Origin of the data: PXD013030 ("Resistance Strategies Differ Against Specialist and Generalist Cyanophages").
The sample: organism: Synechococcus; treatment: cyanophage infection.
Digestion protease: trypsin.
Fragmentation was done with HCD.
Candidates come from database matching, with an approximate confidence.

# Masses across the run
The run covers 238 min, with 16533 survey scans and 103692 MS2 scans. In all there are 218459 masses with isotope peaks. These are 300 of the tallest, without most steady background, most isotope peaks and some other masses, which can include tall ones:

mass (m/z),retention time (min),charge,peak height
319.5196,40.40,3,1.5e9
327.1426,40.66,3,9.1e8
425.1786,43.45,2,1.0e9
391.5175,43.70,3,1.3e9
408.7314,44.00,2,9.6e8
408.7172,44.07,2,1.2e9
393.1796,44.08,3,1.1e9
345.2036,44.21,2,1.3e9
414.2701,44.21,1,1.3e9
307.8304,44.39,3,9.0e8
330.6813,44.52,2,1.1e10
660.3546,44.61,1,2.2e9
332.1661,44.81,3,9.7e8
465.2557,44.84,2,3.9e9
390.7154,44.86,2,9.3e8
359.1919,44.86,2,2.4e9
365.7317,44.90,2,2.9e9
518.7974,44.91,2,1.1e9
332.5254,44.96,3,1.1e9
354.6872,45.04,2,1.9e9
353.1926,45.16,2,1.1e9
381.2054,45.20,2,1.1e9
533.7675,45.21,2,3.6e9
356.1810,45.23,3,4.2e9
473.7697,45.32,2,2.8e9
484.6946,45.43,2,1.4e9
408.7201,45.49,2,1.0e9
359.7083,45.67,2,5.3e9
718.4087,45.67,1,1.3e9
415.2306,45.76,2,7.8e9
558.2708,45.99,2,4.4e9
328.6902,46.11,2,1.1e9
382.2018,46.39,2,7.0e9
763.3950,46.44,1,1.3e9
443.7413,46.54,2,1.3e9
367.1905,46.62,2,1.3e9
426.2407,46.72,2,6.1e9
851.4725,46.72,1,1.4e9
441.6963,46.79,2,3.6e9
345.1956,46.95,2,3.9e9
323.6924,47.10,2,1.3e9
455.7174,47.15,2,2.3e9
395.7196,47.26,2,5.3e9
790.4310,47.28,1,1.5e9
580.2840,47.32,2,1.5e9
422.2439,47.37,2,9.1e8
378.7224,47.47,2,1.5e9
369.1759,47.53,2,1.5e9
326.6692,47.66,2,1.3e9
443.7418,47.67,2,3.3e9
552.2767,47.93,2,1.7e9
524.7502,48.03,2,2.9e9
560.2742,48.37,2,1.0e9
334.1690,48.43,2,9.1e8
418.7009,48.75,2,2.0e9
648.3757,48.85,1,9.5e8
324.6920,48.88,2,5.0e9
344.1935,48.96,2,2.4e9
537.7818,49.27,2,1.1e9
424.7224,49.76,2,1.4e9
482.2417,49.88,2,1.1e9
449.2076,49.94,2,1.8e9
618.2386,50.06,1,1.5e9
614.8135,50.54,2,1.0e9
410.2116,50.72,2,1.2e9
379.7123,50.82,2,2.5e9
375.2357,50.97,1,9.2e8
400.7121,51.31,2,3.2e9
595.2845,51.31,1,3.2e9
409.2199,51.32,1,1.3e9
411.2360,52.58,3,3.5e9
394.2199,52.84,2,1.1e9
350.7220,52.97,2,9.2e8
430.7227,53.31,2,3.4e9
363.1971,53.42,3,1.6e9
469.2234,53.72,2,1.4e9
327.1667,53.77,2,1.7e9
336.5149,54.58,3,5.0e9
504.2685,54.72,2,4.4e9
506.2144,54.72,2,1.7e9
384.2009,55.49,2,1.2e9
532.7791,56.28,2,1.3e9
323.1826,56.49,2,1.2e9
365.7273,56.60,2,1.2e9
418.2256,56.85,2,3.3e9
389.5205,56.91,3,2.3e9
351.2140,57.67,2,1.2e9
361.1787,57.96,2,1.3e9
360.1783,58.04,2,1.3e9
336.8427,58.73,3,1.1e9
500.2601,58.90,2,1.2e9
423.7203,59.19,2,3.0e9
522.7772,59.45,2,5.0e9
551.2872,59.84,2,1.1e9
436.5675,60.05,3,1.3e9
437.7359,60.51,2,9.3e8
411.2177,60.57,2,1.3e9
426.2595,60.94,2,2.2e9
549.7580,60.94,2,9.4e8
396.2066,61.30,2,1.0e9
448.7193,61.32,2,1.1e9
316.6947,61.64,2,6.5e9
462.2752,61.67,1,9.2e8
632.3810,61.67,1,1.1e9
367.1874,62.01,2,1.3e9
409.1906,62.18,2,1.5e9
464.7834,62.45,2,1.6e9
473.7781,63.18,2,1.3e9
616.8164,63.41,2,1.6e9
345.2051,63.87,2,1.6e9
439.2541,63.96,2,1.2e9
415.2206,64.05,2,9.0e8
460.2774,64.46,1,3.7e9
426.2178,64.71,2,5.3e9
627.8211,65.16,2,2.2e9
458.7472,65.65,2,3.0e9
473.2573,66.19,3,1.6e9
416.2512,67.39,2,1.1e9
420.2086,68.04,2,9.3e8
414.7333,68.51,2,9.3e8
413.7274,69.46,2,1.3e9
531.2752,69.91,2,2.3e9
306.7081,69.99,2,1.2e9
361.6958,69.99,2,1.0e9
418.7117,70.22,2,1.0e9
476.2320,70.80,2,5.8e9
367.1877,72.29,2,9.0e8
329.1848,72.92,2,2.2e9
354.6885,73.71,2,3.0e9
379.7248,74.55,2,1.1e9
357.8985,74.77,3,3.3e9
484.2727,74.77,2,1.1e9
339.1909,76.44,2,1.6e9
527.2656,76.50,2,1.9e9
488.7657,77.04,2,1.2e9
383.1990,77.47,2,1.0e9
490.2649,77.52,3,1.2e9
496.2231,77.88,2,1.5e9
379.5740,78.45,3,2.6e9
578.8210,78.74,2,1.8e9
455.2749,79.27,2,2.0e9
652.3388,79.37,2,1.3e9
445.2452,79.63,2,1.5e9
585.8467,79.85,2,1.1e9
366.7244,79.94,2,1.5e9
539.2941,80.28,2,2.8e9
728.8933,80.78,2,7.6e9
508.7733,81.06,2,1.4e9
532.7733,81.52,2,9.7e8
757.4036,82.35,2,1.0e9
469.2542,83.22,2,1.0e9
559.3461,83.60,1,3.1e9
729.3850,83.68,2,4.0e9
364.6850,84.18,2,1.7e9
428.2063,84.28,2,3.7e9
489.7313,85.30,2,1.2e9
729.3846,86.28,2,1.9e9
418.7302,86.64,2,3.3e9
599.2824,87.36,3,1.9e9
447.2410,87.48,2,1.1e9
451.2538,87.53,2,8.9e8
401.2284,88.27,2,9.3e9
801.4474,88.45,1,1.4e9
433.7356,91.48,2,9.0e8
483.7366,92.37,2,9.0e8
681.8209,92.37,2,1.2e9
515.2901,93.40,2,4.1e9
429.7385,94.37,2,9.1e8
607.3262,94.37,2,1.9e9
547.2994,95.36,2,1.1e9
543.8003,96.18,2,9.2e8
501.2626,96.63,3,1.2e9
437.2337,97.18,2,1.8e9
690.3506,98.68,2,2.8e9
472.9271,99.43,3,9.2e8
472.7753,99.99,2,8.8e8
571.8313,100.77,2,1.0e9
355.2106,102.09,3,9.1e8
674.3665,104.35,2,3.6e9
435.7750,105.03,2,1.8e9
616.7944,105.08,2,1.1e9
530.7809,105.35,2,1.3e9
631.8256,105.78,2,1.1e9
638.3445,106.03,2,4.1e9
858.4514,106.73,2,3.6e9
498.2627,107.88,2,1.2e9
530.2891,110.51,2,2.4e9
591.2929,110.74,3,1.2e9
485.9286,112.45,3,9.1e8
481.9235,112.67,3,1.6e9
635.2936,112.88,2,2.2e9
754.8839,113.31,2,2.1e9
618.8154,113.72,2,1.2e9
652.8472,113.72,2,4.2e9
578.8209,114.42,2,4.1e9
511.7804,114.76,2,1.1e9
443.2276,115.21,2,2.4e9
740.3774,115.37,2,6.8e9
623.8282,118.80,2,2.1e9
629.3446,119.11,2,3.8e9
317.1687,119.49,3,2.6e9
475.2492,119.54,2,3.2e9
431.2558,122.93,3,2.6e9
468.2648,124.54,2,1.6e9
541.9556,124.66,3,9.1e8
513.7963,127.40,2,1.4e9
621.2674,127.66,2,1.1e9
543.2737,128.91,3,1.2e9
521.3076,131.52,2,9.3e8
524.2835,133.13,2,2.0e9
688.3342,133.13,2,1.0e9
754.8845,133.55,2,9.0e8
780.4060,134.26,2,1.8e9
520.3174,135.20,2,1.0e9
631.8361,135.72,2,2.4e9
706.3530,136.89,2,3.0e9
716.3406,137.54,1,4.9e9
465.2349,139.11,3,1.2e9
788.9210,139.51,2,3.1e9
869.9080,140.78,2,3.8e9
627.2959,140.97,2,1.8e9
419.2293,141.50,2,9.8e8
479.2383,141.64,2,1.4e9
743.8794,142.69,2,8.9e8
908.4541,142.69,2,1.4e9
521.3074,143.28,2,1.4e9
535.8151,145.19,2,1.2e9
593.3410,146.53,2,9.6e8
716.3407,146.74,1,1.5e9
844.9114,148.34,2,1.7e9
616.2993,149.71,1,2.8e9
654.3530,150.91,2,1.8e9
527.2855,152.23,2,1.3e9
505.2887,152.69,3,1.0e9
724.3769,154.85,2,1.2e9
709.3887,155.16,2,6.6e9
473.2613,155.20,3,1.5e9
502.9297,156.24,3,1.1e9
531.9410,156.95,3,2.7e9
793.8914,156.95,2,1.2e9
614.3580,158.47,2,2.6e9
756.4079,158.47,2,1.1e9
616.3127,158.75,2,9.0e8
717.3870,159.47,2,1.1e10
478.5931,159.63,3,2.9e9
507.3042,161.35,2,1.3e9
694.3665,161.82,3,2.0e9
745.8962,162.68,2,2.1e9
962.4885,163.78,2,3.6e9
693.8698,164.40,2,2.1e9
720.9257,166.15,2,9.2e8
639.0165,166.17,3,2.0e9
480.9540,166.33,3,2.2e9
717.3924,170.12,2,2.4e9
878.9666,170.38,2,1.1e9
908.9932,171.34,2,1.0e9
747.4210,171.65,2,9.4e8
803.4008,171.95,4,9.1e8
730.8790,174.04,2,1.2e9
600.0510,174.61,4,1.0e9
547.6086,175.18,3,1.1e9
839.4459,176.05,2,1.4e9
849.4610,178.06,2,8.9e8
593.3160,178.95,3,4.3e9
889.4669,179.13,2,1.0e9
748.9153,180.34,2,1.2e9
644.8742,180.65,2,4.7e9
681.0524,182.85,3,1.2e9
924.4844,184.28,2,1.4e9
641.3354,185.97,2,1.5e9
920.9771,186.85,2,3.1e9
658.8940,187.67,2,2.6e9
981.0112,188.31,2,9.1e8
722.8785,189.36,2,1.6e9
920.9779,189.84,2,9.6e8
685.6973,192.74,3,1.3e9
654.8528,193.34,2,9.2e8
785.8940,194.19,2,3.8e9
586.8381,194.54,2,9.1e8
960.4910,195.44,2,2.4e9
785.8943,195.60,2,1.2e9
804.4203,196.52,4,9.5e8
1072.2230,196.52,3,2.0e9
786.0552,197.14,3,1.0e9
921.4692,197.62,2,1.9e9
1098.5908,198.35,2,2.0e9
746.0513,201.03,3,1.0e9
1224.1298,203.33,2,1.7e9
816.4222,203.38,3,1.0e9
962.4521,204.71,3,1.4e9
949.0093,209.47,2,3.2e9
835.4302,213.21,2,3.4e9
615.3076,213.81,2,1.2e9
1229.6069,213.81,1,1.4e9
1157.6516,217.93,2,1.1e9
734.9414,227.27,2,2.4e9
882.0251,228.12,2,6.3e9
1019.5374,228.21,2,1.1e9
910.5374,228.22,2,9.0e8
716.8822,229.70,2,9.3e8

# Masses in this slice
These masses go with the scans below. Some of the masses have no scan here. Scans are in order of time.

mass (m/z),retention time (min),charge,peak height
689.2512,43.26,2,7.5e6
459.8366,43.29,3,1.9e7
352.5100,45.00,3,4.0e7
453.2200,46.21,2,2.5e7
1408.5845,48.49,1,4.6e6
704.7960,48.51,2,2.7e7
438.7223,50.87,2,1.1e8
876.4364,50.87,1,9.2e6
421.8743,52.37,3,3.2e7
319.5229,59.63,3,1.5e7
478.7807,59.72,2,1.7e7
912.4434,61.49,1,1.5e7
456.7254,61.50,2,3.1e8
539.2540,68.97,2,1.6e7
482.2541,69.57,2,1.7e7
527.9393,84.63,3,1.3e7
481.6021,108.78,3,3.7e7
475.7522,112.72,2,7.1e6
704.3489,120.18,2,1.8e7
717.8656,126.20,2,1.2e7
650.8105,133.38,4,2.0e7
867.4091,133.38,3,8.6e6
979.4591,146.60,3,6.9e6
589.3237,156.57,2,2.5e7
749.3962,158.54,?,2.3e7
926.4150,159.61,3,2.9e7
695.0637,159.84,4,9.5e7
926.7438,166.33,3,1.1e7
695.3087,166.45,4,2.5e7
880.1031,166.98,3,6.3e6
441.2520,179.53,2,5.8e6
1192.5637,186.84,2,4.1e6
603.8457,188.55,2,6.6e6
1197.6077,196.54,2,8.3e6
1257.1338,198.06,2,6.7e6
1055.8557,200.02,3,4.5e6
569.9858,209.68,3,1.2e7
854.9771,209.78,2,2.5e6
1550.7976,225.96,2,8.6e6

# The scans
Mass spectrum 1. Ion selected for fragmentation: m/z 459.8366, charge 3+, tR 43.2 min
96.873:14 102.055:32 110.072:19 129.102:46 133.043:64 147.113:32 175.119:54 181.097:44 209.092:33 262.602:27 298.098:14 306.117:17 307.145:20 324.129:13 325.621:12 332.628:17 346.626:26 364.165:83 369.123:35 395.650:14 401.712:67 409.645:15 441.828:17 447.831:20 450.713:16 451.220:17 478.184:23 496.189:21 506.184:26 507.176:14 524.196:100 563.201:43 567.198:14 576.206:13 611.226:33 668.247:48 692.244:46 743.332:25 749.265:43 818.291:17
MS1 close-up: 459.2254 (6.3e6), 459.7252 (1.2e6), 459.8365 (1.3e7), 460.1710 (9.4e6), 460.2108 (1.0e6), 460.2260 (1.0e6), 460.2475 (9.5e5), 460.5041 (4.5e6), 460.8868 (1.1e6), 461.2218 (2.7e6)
Annotated peaks: a1 at 102.055; imm(H) at 110.072; y1-H2O at 129.102; imm(C(cam)) at 133.043; y1 at 147.113; b2-H2O at 209.092; b4++ at 262.602; internal C[Carbamidomethyl]H at 298.098; y5++ at 306.117; y2 at 307.145; internal HGE at 324.129; y6-H2O++ at 325.621; b6-H2O++ at 346.626; y3 at 364.165; b3-H2O at 369.123; y9++ at 496.189; b4-H2O at 506.184; y4-NH3 at 507.176; b4 at 524.196; b5-H2O at 563.201; y10-H2O++ at 567.198; y10++ at 576.206; y5 at 611.226; y6 at 668.247; b6-H2O at 692.244; b7-H2O at 749.265
Top hit: EPC[Carbamidomethyl]HGEGSC[Carbamidomethyl]GC[Carbamidomethyl]K
Confidence: very high
Next best: nothing close

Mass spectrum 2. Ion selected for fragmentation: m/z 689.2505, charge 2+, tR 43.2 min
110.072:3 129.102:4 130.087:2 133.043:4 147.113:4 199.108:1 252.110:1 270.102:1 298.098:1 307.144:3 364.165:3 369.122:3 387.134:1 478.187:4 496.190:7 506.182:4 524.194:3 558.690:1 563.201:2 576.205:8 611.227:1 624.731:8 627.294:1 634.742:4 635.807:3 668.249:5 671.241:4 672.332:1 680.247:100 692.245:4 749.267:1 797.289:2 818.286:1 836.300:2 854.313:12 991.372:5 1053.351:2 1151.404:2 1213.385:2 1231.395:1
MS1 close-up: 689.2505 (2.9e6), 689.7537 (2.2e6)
Same neutral mass as scan 1, in a different charge state and at about the same time. Recurring here: that scan's b4, y1, y2, y3, y5, y6, y9++ and y10++.
Annotated peaks: imm(H) at 110.072; y1-H2O at 129.102; y1-NH3 at 130.087; imm(C(cam)) at 133.043; y1 at 147.113; a2 at 199.108; internal C[Carbamidomethyl]H-CO at 270.102; internal C[Carbamidomethyl]H at 298.098; y2 at 307.144; y3 at 364.165; b3-H2O at 369.122; b3 at 387.134; y9++ at 496.190; b4-H2O at 506.182; b4 at 524.194; b5-H2O at 563.201; y10++ at 576.205; y5 at 611.227; y11++ at 624.731; y6 at 668.249; precursor-H2O++ at 680.247; b6-H2O at 692.245; b7-H2O at 749.267; y7 at 797.289; b8-H2O at 836.300; b8 at 854.313; y9 at 991.372; b10-H2O at 1053.351; y10 at 1151.404; b11-H2O at 1213.385; b11 at 1231.395
Top hit: EPC[Carbamidomethyl]HGEGSC[Carbamidomethyl]GC[Carbamidomethyl]K
Confidence: very high
Next best: nothing close

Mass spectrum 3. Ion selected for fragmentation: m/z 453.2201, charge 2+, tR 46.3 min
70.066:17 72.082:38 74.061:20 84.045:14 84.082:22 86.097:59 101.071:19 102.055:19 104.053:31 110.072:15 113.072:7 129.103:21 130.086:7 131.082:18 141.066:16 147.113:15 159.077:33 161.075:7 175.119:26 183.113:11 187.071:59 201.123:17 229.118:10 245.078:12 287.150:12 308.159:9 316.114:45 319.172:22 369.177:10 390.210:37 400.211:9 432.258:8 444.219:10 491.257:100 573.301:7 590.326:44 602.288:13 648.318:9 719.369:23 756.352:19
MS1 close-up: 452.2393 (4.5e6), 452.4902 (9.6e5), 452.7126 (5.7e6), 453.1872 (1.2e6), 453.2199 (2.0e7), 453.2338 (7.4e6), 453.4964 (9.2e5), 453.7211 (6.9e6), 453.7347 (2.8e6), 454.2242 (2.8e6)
Annotated peaks: imm(V) at 72.082; imm(T) at 74.061; imm(E-H2O) at 84.045; imm(E) at 102.055; a2 at 159.077; y1 at 175.119; internal VT-H2O at 183.113; b2 at 187.071; internal VT at 201.123; internal EV at 229.118; internal DE at 245.078; y6-NH3++ at 287.150; b3 at 316.114; y3 at 319.172; y4 at 390.210; precursor-H2O++ at 444.219; y5 at 491.257; y6-NH3 at 573.301; y6 at 590.326; y7 at 719.369
Top hit: ADEVTAGSR
Confidence: very high
Next best: nothing close

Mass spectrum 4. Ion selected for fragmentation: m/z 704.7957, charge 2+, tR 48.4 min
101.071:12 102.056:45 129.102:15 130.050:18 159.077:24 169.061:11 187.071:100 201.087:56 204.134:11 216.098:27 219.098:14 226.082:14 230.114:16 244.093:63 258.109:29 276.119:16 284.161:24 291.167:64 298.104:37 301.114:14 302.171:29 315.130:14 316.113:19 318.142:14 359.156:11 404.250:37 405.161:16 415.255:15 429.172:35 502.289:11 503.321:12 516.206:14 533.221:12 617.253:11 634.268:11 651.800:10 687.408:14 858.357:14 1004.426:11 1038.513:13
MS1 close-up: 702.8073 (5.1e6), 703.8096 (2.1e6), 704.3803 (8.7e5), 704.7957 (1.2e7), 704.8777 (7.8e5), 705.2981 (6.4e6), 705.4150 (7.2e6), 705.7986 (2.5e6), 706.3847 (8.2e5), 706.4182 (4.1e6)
Annotated peaks: imm(Q) at 101.071; imm(E) at 102.056; y2-H2O at 201.087; a2 at 216.098; y2 at 219.098; b2-H2O at 226.082; b2 at 244.093; y3-H2O at 258.109; y3 at 276.119; internal EGE-H2O at 298.104; b3 at 301.114; internal EGQ at 315.130; internal EGE at 316.113; internal TQE at 359.156; y4 at 405.161; b4 at 429.172; b5 at 516.206; y5 at 533.221; b6 at 617.253; y6 at 634.268; b9-H2O at 858.357; b10 at 1004.426
Top hit: NEGQSTGTTQEGEA
Confidence: very high
Next best: nothing close

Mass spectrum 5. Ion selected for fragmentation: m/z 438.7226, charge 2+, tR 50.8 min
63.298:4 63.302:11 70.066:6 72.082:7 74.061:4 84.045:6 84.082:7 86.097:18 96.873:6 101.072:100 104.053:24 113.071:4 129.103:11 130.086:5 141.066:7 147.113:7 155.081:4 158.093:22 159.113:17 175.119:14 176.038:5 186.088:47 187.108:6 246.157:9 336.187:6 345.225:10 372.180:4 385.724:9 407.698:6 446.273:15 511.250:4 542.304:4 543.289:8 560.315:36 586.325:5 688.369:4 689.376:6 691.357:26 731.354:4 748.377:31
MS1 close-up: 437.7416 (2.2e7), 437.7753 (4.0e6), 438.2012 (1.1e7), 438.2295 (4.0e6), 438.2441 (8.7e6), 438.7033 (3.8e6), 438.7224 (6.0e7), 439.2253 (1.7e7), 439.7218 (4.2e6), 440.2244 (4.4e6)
Annotated peaks: imm(V) at 72.082; imm(T) at 74.061; a1 at 101.072; imm(M) at 104.053; a2 at 158.093; y1 at 175.119; b2 at 186.088; y2 at 246.157; y3 at 345.225; y4 at 446.273; y5-H2O at 542.304; y5-NH3 at 543.289; y5 at 560.315; y6 at 691.357; y7-NH3 at 731.354; y7 at 748.377
Top hit: [Carbamidomethyl]-AGMNTVAR
Confidence: high
Next best: nothing close

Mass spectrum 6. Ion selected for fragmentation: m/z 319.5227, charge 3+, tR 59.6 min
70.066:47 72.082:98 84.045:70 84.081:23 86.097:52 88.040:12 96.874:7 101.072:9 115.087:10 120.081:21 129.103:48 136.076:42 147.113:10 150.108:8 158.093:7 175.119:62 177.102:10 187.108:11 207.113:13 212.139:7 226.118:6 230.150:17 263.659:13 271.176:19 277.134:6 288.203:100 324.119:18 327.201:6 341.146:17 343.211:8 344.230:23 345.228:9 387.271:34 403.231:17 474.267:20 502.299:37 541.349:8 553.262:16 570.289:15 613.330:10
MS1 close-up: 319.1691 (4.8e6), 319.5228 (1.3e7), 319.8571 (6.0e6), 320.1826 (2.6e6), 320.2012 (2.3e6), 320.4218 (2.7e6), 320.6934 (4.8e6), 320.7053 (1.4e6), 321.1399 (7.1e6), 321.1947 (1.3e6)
Annotated peaks: imm(P) at 70.066; imm(V) at 72.082; imm(Q-NH3) at 84.045; imm(K-NH3) at 84.081; imm(L/I) at 86.097; imm(D) at 88.040; imm(Q) at 101.072; y1-NH3 at 158.093; y1 at 175.119; b2-H2O at 212.139; internal PQ at 226.118; b2 at 230.150; y2-NH3 at 271.176; b5-NH3++ at 277.134; y2 at 288.203; b3 at 327.201; internal PQD at 341.146; y3 at 387.271; y4 at 502.299; b5-NH3 at 553.262; b5 at 570.289; y5-NH3 at 613.330
Top hit: KTPQDVLR
Confidence: very high
Next best: nothing close

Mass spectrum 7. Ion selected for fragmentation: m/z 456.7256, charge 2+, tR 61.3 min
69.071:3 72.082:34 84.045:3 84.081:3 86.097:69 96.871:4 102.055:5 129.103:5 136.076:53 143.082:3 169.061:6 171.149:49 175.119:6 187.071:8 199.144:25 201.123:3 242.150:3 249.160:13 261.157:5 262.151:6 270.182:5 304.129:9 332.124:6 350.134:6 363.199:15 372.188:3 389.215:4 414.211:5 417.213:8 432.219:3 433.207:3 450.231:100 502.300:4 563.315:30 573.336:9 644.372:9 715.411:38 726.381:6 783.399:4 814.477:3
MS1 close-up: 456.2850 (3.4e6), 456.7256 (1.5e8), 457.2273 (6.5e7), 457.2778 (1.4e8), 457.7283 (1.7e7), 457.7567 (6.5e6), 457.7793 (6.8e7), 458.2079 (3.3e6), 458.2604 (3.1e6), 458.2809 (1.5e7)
Annotated peaks: imm(E-H2O) at 84.045; imm(L/I) at 86.097; a1 at 102.055; imm(Y) at 136.076; b2-H2O at 169.061; y1 at 175.119; b2 at 187.071; internal IS at 201.123; y2 at 262.151; b3-H2O at 332.124; b3 at 350.134; y3 at 363.199; y4-H2O at 432.219; y4-NH3 at 433.207; y4 at 450.231; y5 at 563.315; y6 at 726.381; y7 at 783.399
Top hit: EGYISTSR
Confidence: very high
Next best: nothing close
Probable co-eluting peptide: VVAAALQNK, 2+, precursor 457.28. Ions: b2 at 199.144; y2 at 261.157; b3 at 270.182; y3 at 389.215; y4 at 502.300; y5 at 573.336; y6 at 644.372; y7 at 715.411; y8 at 814.477

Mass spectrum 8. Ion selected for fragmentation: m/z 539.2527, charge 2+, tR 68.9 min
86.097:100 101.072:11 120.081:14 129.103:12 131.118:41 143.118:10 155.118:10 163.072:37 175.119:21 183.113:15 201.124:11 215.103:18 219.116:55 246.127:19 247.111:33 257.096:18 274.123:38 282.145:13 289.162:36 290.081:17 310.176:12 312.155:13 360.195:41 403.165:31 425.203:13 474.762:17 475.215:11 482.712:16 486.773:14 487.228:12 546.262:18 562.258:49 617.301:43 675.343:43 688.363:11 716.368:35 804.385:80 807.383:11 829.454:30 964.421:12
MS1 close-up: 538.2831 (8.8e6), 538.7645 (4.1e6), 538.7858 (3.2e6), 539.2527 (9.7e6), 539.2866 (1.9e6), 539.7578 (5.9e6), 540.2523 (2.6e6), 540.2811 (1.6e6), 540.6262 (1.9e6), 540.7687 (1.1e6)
Annotated peaks: imm(L/I) at 86.097; y1 at 175.119; internal LS-H2O at 183.113; internal LS at 201.124; a2 at 246.127; b2 at 274.123; y2 at 289.162; internal C[Carbamidomethyl]E at 290.081; b3 at 403.165; y8++ at 482.712; y5 at 562.258; y6 at 675.343; y7 at 804.385; y8 at 964.421
Top hit: LC[Carbamidomethyl]ELSADNR
Confidence: very high
Next best: nothing close

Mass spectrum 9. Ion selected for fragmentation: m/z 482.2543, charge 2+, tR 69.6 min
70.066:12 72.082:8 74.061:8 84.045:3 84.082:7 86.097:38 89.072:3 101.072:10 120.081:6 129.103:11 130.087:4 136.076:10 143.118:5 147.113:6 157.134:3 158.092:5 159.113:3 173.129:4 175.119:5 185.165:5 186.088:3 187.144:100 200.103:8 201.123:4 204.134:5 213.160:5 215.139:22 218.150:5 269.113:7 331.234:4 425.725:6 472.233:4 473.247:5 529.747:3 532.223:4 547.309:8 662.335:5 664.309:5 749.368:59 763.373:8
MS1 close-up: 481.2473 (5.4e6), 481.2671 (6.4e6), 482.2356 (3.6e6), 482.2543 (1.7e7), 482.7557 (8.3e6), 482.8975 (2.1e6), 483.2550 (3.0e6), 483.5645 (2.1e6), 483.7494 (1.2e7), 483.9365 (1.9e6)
Annotated peaks: a1 at 74.061; imm(E-H2O) at 84.045; imm(K-NH3) at 84.082; imm(L/I) at 86.097; y1-H2O at 129.103; y1-NH3 at 130.087; y1 at 147.113; a2 at 187.144; y2-NH3 at 201.123; b2 at 215.139; y2 at 218.150; y3 at 331.234; precursor-H2O++ at 473.247; y5 at 547.309; y6 at 662.335; y7 at 749.368
Top hit: TLSDSELAK
Confidence: very high
Next best: nothing close

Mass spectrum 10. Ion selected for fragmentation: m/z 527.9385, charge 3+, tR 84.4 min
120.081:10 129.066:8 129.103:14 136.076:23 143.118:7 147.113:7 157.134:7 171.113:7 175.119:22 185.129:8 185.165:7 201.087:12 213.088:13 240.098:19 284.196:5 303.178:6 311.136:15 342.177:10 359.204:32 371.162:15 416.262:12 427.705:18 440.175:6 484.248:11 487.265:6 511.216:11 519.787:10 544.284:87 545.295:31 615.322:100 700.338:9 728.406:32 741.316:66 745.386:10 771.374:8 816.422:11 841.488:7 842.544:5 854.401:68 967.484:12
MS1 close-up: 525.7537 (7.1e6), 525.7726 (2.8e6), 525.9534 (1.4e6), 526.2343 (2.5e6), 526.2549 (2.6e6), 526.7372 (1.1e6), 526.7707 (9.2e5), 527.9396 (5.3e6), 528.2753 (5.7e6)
Annotated peaks: internal AG at 129.066; internal LA-CO at 157.134; y1 at 175.119; internal LA at 185.129; internal PD at 213.088; y3-NH3 at 342.177; y3 at 359.204; b6++ at 371.162; b7++ at 427.705; b8++ at 484.248; y4 at 487.265; y5 at 544.284; y6 at 615.322; y7 at 728.406; b6 at 741.316; y8 at 841.488; b7 at 854.401; b8 at 967.484
Top hit: ERENPDLLAGQPSR
Confidence: very high
Next best: nothing close

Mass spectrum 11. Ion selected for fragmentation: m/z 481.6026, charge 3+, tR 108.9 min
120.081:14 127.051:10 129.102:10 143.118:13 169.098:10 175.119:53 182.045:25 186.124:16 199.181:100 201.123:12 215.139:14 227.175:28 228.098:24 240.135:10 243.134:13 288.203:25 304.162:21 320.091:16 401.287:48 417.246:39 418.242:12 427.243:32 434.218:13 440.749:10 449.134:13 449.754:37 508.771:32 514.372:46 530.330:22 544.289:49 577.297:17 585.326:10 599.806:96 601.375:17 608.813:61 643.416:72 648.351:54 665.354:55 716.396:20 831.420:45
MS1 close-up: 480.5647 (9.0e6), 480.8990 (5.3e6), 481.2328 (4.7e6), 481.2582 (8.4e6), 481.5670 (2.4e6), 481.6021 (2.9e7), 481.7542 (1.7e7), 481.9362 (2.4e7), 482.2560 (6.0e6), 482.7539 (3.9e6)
Annotated peaks: y1 at 175.119; a2 at 199.181; internal LE-CO at 215.139; b2 at 227.175; internal LE at 243.134; y2 at 304.162; y3 at 417.246; y8++ at 508.771; y4 at 530.330; y9++ at 544.289; y10-H2O++ at 599.806; y10++ at 608.813; y11++ at 665.354; y6 at 716.396; y7 at 831.420
Top hit: LLEAK[Carbamidomethyl]DDALIER
Confidence: high
Next best: nothing close

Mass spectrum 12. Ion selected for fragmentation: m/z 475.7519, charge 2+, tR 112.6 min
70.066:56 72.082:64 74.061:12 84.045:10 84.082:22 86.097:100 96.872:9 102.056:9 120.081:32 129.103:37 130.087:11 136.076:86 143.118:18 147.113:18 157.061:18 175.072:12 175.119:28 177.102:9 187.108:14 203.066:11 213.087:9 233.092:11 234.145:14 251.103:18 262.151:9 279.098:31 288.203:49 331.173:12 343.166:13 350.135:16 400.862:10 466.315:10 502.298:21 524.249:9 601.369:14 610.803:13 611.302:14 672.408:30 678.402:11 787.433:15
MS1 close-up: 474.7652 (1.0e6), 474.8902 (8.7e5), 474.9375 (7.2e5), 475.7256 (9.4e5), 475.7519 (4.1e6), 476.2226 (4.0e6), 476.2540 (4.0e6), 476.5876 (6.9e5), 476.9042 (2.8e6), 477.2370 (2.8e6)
Annotated peaks: imm(V) at 72.082; imm(L/I) at 86.097; imm(Y) at 136.076; y1 at 175.119; a2 at 251.103; b2 at 279.098; y2 at 288.203; b3 at 350.135; y4 at 502.298; y5 at 601.369; y6 at 672.408; y7 at 787.433
Top hit: YDAVVDLR
Confidence: very high
Next best: nothing close

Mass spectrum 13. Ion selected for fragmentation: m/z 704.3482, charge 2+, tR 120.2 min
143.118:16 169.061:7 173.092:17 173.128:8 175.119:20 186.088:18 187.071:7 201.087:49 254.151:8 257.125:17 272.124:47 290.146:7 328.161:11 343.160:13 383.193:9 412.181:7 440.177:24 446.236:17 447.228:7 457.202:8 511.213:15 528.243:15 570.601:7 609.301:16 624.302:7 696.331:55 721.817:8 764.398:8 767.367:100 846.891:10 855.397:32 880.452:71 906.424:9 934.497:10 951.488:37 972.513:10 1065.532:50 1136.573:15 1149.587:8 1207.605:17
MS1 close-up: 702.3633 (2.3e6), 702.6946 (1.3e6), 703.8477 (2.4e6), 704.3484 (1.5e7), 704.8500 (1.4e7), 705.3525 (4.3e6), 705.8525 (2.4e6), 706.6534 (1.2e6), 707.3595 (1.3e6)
Annotated peaks: a2 at 173.092; y1 at 175.119; internal AN at 186.088; b2 at 201.087; internal AAN at 257.125; b3 at 272.124; y2 at 290.146; internal AANA at 328.161; b4 at 343.160; b5-NH3 at 440.177; y4 at 446.236; b5 at 457.202; b6-NH3 at 511.213; b6 at 528.243; y5 at 609.301; b7-NH3 at 624.302; y6 at 696.331; y7 at 767.367; y8 at 880.452; y9 at 951.488; y10 at 1065.532; y11 at 1136.573; y12 at 1207.605
Top hit: AEAANALASYGVDR
Confidence: very high
Next best: nothing close

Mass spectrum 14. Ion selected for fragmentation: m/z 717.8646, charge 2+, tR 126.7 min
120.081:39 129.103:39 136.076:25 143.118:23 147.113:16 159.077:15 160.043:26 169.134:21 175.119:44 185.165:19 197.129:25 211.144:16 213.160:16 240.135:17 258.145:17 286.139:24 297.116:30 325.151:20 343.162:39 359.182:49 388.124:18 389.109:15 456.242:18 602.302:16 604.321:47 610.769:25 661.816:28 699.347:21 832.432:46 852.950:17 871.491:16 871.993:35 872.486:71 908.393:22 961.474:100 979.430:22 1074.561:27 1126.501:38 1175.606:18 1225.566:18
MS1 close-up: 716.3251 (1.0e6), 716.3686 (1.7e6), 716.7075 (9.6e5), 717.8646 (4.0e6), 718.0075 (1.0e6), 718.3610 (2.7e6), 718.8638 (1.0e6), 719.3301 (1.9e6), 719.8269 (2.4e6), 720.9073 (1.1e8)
Annotated peaks: b2 at 159.077; y1 at 175.119; internal IDG at 286.139; b4-H2O at 343.162; y2-H2O at 359.182; b5-H2O at 456.242; y5 at 604.321; y7 at 832.432; y8 at 961.474; y9 at 1074.561; y10 at 1175.606
Top hit: TGTTIEIDGAVW[Oxidation]R
Confidence: moderate
Next best: nothing close

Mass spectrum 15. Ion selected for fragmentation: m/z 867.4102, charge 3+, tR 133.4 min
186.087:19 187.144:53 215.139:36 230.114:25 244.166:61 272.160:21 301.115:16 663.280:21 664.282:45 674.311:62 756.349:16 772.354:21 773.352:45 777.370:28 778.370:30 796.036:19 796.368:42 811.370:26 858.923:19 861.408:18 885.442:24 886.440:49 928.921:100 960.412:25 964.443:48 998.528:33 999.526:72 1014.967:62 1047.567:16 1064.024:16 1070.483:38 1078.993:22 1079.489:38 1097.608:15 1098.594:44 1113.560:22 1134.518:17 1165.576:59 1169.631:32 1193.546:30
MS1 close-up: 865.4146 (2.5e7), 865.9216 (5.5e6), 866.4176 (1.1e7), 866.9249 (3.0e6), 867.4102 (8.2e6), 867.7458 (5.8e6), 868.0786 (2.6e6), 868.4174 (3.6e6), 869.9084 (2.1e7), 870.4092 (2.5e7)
Annotated peaks: a2 at 187.144; b2 at 215.139; internal TQ at 230.114; y6 at 674.311; y20+++ at 796.036; y20+++ isotope at 796.368; y7 at 811.370; precursor-H2O+++ at 861.408; y15++ at 928.921; y16++ at 964.443; y17++ at 1014.967; y18-NH3++ at 1070.483; y18++ at 1078.993; y18++ isotope at 1079.489; y19-NH3++ at 1134.518; y20++ at 1193.546
Top hit: TLTQQTAPYAHWEYVHPETGDR
Confidence: high
Next best: nothing close

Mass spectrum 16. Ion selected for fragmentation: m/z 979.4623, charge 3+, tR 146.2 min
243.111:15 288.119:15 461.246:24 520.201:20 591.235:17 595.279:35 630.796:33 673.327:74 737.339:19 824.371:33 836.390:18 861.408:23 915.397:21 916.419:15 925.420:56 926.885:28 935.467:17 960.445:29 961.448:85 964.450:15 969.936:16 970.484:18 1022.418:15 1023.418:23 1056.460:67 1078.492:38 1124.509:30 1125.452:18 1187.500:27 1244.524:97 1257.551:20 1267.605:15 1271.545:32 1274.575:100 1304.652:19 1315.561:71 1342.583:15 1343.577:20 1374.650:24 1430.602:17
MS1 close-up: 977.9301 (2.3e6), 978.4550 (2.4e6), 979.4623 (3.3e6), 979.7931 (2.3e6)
Annotated peaks: no assignments
Top hit: not identified

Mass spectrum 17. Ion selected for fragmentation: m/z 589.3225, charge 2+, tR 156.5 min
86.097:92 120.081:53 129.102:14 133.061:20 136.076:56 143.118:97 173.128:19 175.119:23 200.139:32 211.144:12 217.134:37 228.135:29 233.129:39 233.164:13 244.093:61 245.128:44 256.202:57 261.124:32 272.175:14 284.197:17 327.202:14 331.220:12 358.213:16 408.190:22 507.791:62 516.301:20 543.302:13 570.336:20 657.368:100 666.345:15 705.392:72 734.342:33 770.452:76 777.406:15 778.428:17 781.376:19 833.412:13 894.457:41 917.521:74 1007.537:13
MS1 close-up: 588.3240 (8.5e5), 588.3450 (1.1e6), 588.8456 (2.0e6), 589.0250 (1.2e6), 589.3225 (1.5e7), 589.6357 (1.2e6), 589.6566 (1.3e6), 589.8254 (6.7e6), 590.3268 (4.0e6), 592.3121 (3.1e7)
Annotated peaks: imm(L/I) at 86.097; imm(F) at 120.081; imm(Y) at 136.076; y1 at 175.119; internal NI-CO at 200.139; internal IP at 211.144; internal PF-CO at 217.134; internal NI at 228.135; a2 at 233.129; internal PF at 245.128; b2 at 261.124; y2 at 272.175; internal PFL at 358.213; b3 at 408.190; y9++ at 507.791; y5 at 570.336; y6 at 657.368; y7 at 770.452; y8 at 917.521
Top hit: YPFLSANIPR
Confidence: very high
Next best: nothing close

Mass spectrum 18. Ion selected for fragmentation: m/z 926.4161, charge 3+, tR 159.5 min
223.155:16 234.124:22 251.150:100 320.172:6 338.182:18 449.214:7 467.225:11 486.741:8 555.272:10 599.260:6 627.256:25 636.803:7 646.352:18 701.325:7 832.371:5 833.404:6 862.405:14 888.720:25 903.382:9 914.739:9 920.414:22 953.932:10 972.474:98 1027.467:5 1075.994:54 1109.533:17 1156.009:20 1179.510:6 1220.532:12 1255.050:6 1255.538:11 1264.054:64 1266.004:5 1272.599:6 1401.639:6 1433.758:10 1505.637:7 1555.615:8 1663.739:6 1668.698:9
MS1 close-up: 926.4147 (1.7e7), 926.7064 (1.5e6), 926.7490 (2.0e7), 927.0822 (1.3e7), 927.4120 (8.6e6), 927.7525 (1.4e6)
Annotated peaks: a2 at 223.155; b2 at 251.150; b3-H2O at 320.172; b3 at 338.182; b4-H2O at 449.214; b4 at 467.225; y9++ at 486.741; y10++ at 555.272; a5 at 599.260; b5 at 627.256; y11++ at 636.803; y6 at 646.352; y12++ at 701.325; y14++ at 832.371; y23+++ at 888.720; b15++ at 903.382; precursor-H2O+++ at 920.414; y17++ at 953.932; y9 at 972.474; y18++ at 1027.467; y19++ at 1075.994; y10 at 1109.533; y20++ at 1156.009; y21++ at 1220.532; y22-H2O++ at 1255.050; y22-NH3++ at 1255.538; y22++ at 1264.054; y11 at 1272.599; y12 at 1401.639; b13 at 1505.637; y14 at 1663.739; b14 at 1668.698
Top hit: LHSEC[Carbamidomethyl]PFGSVFDEYHPNDSAALER
Confidence: very high
Next best: nothing close

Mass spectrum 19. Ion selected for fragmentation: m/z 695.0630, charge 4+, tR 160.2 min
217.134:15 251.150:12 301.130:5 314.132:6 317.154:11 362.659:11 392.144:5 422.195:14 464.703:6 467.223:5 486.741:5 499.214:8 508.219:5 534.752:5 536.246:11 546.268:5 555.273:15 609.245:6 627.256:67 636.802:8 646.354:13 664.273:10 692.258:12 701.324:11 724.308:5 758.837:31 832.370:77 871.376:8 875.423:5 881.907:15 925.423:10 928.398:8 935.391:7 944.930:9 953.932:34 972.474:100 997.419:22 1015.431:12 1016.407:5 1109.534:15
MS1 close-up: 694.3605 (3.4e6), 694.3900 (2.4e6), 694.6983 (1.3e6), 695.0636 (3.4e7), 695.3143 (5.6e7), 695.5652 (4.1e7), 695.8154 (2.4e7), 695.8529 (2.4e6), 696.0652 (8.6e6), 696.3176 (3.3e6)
Same neutral mass as scan 18, at another charge. Shared peaks include scan 18's y9, y9++, y10, y10++, y11++, y12++, y14++ and y17++.
Annotated peaks: b2 at 251.150; internal YH at 301.130; b5++ at 314.132; b6++ at 362.659; internal FDE at 392.144; b8++ at 464.703; b4 at 467.223; y9++ at 486.741; b9-H2O++ at 499.214; b9++ at 508.219; y10-H2O++ at 546.268; y10++ at 555.273; b5-H2O at 609.245; b5 at 627.256; y11++ at 636.802; y6 at 646.354; y12++ at 701.324; b6 at 724.308; y13++ at 758.837; y14++ at 832.370; b7 at 871.376; y8 at 875.423; y15++ at 881.907; y16++ at 925.423; b8 at 928.398; y17-H2O++ at 944.930; y17++ at 953.932; y9 at 972.474; b9-H2O at 997.419; b9 at 1015.431; y10 at 1109.534
Top hit: LHSEC[Carbamidomethyl]PFGSVFDEYHPNDSAALER
Confidence: very high
Next best: nothing close

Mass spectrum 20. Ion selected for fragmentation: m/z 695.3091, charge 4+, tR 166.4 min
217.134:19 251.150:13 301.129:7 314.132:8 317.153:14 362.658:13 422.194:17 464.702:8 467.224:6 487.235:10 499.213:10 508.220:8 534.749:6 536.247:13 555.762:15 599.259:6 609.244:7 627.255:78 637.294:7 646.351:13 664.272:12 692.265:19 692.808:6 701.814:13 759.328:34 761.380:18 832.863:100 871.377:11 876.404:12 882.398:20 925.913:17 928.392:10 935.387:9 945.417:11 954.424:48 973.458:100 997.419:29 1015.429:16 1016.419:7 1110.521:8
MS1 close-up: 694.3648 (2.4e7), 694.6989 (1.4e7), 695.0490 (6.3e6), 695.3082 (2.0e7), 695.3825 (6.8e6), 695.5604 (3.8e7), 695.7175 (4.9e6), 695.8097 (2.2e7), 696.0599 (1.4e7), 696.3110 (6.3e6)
Compared with scan 18, the neutral mass is about 0.98 Da heavier. Shared peaks include scan 18's b2, b4, b5 and y6. Shifted by that mass, divided by the ion's charge: scan 18's y9 to 973.458, y9++ to 487.235, y10 to 1110.521, y10++ to 555.762, y11++ to 637.294.
Annotated peaks: b2 at 251.150; internal YH at 301.129; b5++ at 314.132; b6++ at 362.658; b8++ at 464.702; b4 at 467.224; y9++ at 487.235; b9-H2O++ at 499.213; b9++ at 508.220; y10++ at 555.762; a5 at 599.259; b5-H2O at 609.244; b5 at 627.255; y11++ at 637.294; y6 at 646.351; y12-H2O++ at 692.808; y12++ at 701.814; y13++ at 759.328; y7 at 761.380; y14++ at 832.863; b7 at 871.377; y8 at 876.404; y15++ at 882.398; y16++ at 925.913; b8 at 928.392; y17-H2O++ at 945.417; y17++ at 954.424; y9 at 973.458; b9-H2O at 997.419; b9 at 1015.429; y10 at 1110.521
Top hit: LHSEC[Carbamidomethyl]PFGSVFDEYHPN[Deamidated]DSAALER
Confidence: very high
Next best: nothing close

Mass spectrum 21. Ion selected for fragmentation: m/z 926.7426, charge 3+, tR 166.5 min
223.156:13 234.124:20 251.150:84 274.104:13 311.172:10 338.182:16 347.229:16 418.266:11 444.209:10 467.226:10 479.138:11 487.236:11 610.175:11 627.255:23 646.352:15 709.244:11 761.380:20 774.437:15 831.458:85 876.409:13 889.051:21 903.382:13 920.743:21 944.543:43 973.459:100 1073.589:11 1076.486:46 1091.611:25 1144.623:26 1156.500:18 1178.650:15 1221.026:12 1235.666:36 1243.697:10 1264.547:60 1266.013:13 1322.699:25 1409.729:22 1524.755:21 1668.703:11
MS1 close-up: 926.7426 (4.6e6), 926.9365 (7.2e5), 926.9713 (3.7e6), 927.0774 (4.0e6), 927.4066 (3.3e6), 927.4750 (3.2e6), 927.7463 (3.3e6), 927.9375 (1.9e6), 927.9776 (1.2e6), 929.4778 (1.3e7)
The same neutral mass as scan 20, at another charge and at about the same time. Recurring here: that scan's b2, b4, b5, y6, y7, y8, y9 and y9++.
Annotated peaks: a2 at 223.156; b2 at 251.150; internal DSA at 274.104; b3 at 338.182; b4 at 467.226; y9++ at 487.236; b5 at 627.255; y6 at 646.352; y7 at 761.380; y8 at 876.409; y23+++ at 889.051; b15++ at 903.382; precursor-H2O+++ at 920.743; y9 at 973.459; y19++ at 1076.486; y20++ at 1156.500; y21++ at 1221.026; y22++ at 1264.547; b14 at 1668.703
Top hit: LHSEC[Carbamidomethyl]PFGSVFDEYHPN[Deamidated]DSAALER
Confidence: high
Next best: nothing close

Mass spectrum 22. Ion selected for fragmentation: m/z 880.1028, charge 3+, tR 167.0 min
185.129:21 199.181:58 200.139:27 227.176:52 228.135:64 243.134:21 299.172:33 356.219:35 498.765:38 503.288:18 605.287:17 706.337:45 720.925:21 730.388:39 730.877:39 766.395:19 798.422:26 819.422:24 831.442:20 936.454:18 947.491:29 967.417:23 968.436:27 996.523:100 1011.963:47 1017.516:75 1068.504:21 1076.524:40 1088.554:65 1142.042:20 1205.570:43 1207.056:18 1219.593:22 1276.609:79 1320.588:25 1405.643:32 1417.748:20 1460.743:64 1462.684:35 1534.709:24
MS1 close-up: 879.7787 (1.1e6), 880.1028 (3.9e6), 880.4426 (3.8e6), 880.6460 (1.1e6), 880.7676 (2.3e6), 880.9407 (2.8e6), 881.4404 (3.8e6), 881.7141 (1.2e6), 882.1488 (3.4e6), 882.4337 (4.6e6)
Annotated peaks: y10++ at 498.765; y12-NH3++ at 605.287; y8 at 798.422; y10 at 996.523; y23++ at 1219.593
Top hit: LSDPDLAEQ[Deamidated]TVLEETPTGGGNQPLR
Confidence: very low
Next best: LSDPDLAEQTVLEETPTGGGNQPLR picked at isotope +1 - very low

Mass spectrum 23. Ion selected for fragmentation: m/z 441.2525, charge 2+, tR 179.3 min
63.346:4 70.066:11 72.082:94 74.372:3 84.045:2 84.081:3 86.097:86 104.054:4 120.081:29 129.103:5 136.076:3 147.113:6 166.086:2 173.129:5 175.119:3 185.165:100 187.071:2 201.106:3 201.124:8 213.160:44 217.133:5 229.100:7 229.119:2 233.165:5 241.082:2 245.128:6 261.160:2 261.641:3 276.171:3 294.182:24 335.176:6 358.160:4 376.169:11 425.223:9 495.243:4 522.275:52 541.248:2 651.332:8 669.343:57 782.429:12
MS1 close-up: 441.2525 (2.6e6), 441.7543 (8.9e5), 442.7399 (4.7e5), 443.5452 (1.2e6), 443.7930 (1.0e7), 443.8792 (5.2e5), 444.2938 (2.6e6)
Annotated peaks: imm(P) at 70.066; imm(V) at 72.082; imm(K-NH3) at 84.081; imm(L/I) at 86.097; imm(M) at 104.054; imm(F) at 120.081; y1-H2O at 129.103; y1 at 147.113; a2 at 185.165; internal PM-CO at 201.106; b2 at 213.160; internal FP-CO at 217.133; internal PM at 229.100; internal LF-CO at 233.165; internal FP at 245.128; internal LF at 261.160; y4++ at 261.641; y2-H2O at 276.171; y2 at 294.182; y5++ at 335.176; internal FPM at 376.169; y3 at 425.223; y4 at 522.275; y5 at 669.343; y6 at 782.429
Top hit: VLFPMFK
Confidence: very high
Next best: nothing close

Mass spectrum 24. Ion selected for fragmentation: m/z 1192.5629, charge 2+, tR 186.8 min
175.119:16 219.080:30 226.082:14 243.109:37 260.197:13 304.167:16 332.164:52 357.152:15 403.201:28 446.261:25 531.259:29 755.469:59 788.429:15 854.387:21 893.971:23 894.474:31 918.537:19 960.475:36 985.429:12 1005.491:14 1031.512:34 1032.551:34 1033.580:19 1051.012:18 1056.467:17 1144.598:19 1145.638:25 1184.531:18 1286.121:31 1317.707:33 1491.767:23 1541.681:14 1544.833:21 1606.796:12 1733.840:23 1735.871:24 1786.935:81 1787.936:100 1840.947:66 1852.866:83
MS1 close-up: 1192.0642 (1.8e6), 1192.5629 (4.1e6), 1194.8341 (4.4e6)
Annotated peaks: b2 at 219.080; a3 at 304.167; b3 at 332.164; b4 at 403.201; b5 at 531.259; y7 at 854.387; y8 at 985.429; y9 at 1056.467; y10 at 1184.531; y13 at 1541.681; y16 at 1852.866
Top hit: M[Oxidation]ALAQPTLDEIQAMSFDEQTK picked at isotope +1
Confidence: high
Next best: nothing close

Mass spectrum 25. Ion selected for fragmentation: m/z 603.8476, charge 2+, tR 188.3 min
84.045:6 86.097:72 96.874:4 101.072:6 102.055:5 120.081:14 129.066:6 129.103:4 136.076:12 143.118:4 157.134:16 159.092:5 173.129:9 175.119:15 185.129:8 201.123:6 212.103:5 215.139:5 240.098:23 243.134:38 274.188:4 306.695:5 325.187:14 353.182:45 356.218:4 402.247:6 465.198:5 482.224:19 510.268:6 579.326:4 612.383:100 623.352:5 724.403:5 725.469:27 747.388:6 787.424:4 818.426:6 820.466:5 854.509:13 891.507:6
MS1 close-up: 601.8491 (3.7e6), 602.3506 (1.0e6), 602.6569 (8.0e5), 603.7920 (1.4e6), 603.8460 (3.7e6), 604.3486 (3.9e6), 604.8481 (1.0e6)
Annotated peaks: a1 at 84.045; imm(L/I) at 86.097; imm(Q) at 101.072; imm(E) at 102.055; y1 at 175.119; a2 at 212.103; internal LE-CO at 215.139; b2 at 240.098; internal LE at 243.134; y2 at 274.188; y5++ at 306.695; a3 at 325.187; b3 at 353.182; internal LEL at 356.218; y3 at 402.247; b4-NH3 at 465.198; b4 at 482.224; y5 at 612.383; y6 at 725.469; y7 at 854.509
Top hit: [Gln->pyro-Glu]-QQLELPIQVR
Confidence: very high
Next best: nothing close

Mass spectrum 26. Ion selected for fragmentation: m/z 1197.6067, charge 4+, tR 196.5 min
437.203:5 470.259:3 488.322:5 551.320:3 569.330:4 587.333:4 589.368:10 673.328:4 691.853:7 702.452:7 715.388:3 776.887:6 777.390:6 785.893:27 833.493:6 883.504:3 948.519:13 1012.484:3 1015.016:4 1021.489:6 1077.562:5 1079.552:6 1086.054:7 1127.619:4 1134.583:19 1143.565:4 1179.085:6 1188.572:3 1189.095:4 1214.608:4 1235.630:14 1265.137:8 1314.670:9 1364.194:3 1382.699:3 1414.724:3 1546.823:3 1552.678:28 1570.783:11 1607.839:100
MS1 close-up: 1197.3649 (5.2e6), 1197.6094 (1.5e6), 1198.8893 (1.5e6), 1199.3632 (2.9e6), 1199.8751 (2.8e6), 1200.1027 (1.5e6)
Annotated peaks: no assignments
Top hit: none found

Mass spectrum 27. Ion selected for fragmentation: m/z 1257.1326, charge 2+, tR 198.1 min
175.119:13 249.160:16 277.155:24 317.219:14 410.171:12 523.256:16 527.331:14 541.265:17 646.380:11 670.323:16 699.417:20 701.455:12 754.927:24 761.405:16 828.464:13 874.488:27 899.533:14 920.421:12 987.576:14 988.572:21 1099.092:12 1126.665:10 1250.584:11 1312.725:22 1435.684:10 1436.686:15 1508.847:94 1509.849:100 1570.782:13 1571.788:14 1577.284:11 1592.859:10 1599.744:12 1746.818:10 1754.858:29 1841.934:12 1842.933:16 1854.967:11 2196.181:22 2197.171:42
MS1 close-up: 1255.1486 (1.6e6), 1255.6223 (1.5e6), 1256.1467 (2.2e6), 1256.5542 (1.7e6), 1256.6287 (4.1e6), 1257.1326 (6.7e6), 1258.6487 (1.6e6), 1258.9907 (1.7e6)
Annotated peaks: y3 at 317.219; y6 at 646.380; y7 at 761.405; y8 at 874.488; y9 at 987.576; y9 isotope at 988.572
Top hit: ATNTGTGN[Deamidated]GTASTNYLILDSEILGK picked at isotope +1
Confidence: very low
Next best: ATNTGTGNGTASTNYLILDSEILGK picked at isotope +2 - very low; ATN[Deamidated]TGTGNGTASTNYLILDSEILGK picked at isotope +1 - very low; ATNTGTGNGTASTN[Deamidated]YLILDSEILGK picked at isotope +1 - very low

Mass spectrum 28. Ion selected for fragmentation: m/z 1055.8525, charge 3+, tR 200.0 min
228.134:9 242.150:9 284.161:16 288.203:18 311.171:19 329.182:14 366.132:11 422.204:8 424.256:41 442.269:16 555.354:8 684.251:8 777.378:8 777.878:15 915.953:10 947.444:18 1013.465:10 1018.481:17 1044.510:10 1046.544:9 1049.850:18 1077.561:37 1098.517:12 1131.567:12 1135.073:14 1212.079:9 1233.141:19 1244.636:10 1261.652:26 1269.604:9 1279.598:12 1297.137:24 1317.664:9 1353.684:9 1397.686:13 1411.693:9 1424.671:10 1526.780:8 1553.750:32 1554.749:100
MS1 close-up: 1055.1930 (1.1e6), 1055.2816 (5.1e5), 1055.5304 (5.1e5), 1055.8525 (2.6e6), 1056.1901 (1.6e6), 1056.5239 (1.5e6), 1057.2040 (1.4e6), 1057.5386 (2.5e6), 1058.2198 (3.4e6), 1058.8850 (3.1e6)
Annotated peaks: y21++ at 1212.079; y23++ at 1297.137; y24++ at 1353.684
Top hit: ELQSLGLDIAVYTDEGKEVDLM[Oxidation]QDVNPR picked at isotope +2
Confidence: very low
Next best: ELQ[Deamidated]SLGLDIAVYTDEGKEVDLM[Oxidation]QDVNPR picked at isotope +1 - very low; ELQSLGLDIAVYTDEGKEVDLM[Oxidation]QDVN[Deamidated]PR picked at isotope +1 - very low; ELQSLGLDIAVYTDEGKEVDLM[Oxidation]Q[Deamidated]DVNPR picked at isotope +1 - very low

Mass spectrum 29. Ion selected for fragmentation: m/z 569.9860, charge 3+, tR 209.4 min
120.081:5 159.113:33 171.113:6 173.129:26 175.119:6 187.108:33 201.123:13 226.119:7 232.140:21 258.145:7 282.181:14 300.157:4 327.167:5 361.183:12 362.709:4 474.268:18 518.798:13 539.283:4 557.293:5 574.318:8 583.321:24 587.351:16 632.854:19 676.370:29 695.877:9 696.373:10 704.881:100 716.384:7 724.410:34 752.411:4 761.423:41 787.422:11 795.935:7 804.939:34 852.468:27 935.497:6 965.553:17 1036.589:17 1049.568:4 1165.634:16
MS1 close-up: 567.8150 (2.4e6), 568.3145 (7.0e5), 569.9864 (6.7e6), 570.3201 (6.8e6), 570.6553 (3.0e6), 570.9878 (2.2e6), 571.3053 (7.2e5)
Annotated peaks: a2 at 159.113; internal LG at 171.113; internal SL-CO at 173.129; y1 at 175.119; b2 at 187.108; internal SL at 201.123; y2 at 232.140; internal SLG at 258.145; b3-H2O at 282.181; internal VEA at 300.157; y3 at 361.183; y6++ at 362.709; y4 at 474.268; y9++ at 518.798; y10-H2O++ at 574.318; y10++ at 583.321; y5 at 587.351; y11++ at 632.854; y12++ at 676.370; y13-H2O++ at 695.877; y13-NH3++ at 696.373; y13++ at 704.881; y6 at 724.410; y14-H2O++ at 752.411; y14++ at 761.423; y15-H2O++ at 795.935; y15++ at 804.939; y7 at 852.468; y8 at 965.553; y9 at 1036.589; y10 at 1165.634
Top hit: VSLGSVEALQHLLEGR
Confidence: very high
Next best: nothing close

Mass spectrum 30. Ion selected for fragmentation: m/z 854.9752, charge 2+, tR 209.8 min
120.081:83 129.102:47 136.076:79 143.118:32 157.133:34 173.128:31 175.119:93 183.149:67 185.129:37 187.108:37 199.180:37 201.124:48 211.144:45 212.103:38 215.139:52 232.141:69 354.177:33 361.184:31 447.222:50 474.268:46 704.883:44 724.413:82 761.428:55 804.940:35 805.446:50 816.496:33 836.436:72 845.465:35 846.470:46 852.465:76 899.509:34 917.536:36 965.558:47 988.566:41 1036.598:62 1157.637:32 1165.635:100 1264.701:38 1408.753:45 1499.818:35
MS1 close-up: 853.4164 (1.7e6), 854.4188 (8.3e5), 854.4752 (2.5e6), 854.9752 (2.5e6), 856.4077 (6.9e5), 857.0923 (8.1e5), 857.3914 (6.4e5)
Annotated peaks: internal AL-CO at 157.133; internal SL-CO at 173.128; y1 at 175.119; internal AL at 185.129; b2 at 187.108; internal SL at 201.124; y2 at 232.141; y3 at 361.184; y4 at 474.268; y13++ at 704.883; y6 at 724.413; y14++ at 761.428; y15++ at 804.940; y15++ isotope at 805.446; precursor-H2O++ at 845.465; y7 at 852.465; y8 at 965.558; y9 at 1036.598; y10 at 1165.635; y11 at 1264.701; y13 at 1408.753
Top hit: VSLGSVEALQHLLEGR picked at isotope +1
Confidence: very high
Next best: nothing close

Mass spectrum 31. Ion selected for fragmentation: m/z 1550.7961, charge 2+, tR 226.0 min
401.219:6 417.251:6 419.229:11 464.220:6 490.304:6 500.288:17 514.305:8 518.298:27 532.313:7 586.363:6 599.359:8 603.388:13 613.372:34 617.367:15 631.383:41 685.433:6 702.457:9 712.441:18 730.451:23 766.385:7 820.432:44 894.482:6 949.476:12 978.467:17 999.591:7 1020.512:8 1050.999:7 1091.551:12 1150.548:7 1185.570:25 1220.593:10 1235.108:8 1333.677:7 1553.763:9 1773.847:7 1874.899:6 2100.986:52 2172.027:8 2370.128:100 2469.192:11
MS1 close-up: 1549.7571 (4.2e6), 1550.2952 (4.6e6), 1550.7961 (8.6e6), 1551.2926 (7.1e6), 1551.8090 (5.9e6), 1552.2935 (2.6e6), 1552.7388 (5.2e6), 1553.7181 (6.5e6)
Annotated peaks: internal FGIV at 417.251; internal TFGI at 419.229; a5 at 490.304; b5-H2O at 500.288; b5 at 518.298; a6 at 603.388; b6-H2O at 613.372; b6 at 631.383; a7 at 702.457; b7-H2O at 712.441; b7 at 730.451; y8 at 820.432; y9 at 949.476; b10 at 999.591; y10 at 1020.512; y20++ at 1050.999; y11 at 1091.551; y23++ at 1185.570; y12 at 1220.593; y24++ at 1235.108; y13 at 1333.677; y15 at 1553.763; y17 at 1773.847; y18 at 1874.899; y20 at 2100.986; y21 at 2172.027; y23 at 2370.128; y24 at 2469.192
Top hit: LVTFGIVPTAPETGYGYIEAAEPFSGGSLR picked at isotope +1
Confidence: high
Next best: nothing close

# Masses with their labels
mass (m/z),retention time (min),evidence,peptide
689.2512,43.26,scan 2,EPC[Carbamidomethyl]HGEGSC[Carbamidomethyl]GC[Carbamidomethyl]K
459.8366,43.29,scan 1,EPC[Carbamidomethyl]HGEGSC[Carbamidomethyl]GC[Carbamidomethyl]K
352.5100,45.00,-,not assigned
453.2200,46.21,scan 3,ADEVTAGSR
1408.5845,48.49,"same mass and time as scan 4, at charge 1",NEGQSTGTTQEGEA
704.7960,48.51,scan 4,NEGQSTGTTQEGEA
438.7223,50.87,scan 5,[Carbamidomethyl]-AGMNTVAR
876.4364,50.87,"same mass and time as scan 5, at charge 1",[Carbamidomethyl]-AGMNTVAR
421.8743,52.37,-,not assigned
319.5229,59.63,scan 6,KTPQDVLR
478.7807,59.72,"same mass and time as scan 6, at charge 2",KTPQDVLR
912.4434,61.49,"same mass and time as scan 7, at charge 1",EGYISTSR
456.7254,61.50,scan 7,EGYISTSR
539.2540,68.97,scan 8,LC[Carbamidomethyl]ELSADNR
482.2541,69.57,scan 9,TLSDSELAK
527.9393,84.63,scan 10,ERENPDLLAGQPSR
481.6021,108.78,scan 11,LLEAK[Carbamidomethyl]DDALIER
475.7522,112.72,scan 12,YDAVVDLR
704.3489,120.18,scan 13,AEAANALASYGVDR
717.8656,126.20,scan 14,TGTTIEIDGAVW[Oxidation]R (uncertain)
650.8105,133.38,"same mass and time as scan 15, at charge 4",TLTQQTAPYAHWEYVHPETGDR
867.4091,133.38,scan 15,TLTQQTAPYAHWEYVHPETGDR
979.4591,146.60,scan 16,not assigned
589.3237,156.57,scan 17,YPFLSANIPR
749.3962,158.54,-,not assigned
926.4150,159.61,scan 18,LHSEC[Carbamidomethyl]PFGSVFDEYHPNDSAALER
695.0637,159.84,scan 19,LHSEC[Carbamidomethyl]PFGSVFDEYHPNDSAALER
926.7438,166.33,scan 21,LHSEC[Carbamidomethyl]PFGSVFDEYHPN[Deamidated]DSAALER
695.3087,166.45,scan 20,LHSEC[Carbamidomethyl]PFGSVFDEYHPN[Deamidated]DSAALER
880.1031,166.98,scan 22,LSDPDLAEQ[Deamidated]TVLEETPTGGGNQPLR (only a guess)
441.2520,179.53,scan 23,VLFPMFK
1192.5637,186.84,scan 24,M[Oxidation]ALAQPTLDEIQAMSFDEQTK picked at isotope +1
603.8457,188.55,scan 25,[Gln->pyro-Glu]-QQLELPIQVR
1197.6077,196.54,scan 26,not assigned
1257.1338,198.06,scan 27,ATNTGTGN[Deamidated]GTASTNYLILDSEILGK picked at isotope +1 (only a guess)
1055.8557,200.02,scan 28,ELQSLGLDIAVYTDEGKEVDLM[Oxidation]QDVNPR picked at isotope +2 (only a guess)
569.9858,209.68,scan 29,VSLGSVEALQHLLEGR
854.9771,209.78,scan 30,VSLGSVEALQHLLEGR picked at isotope +1
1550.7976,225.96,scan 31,LVTFGIVPTAPETGYGYIEAAEPFSGGSLR picked at isotope +1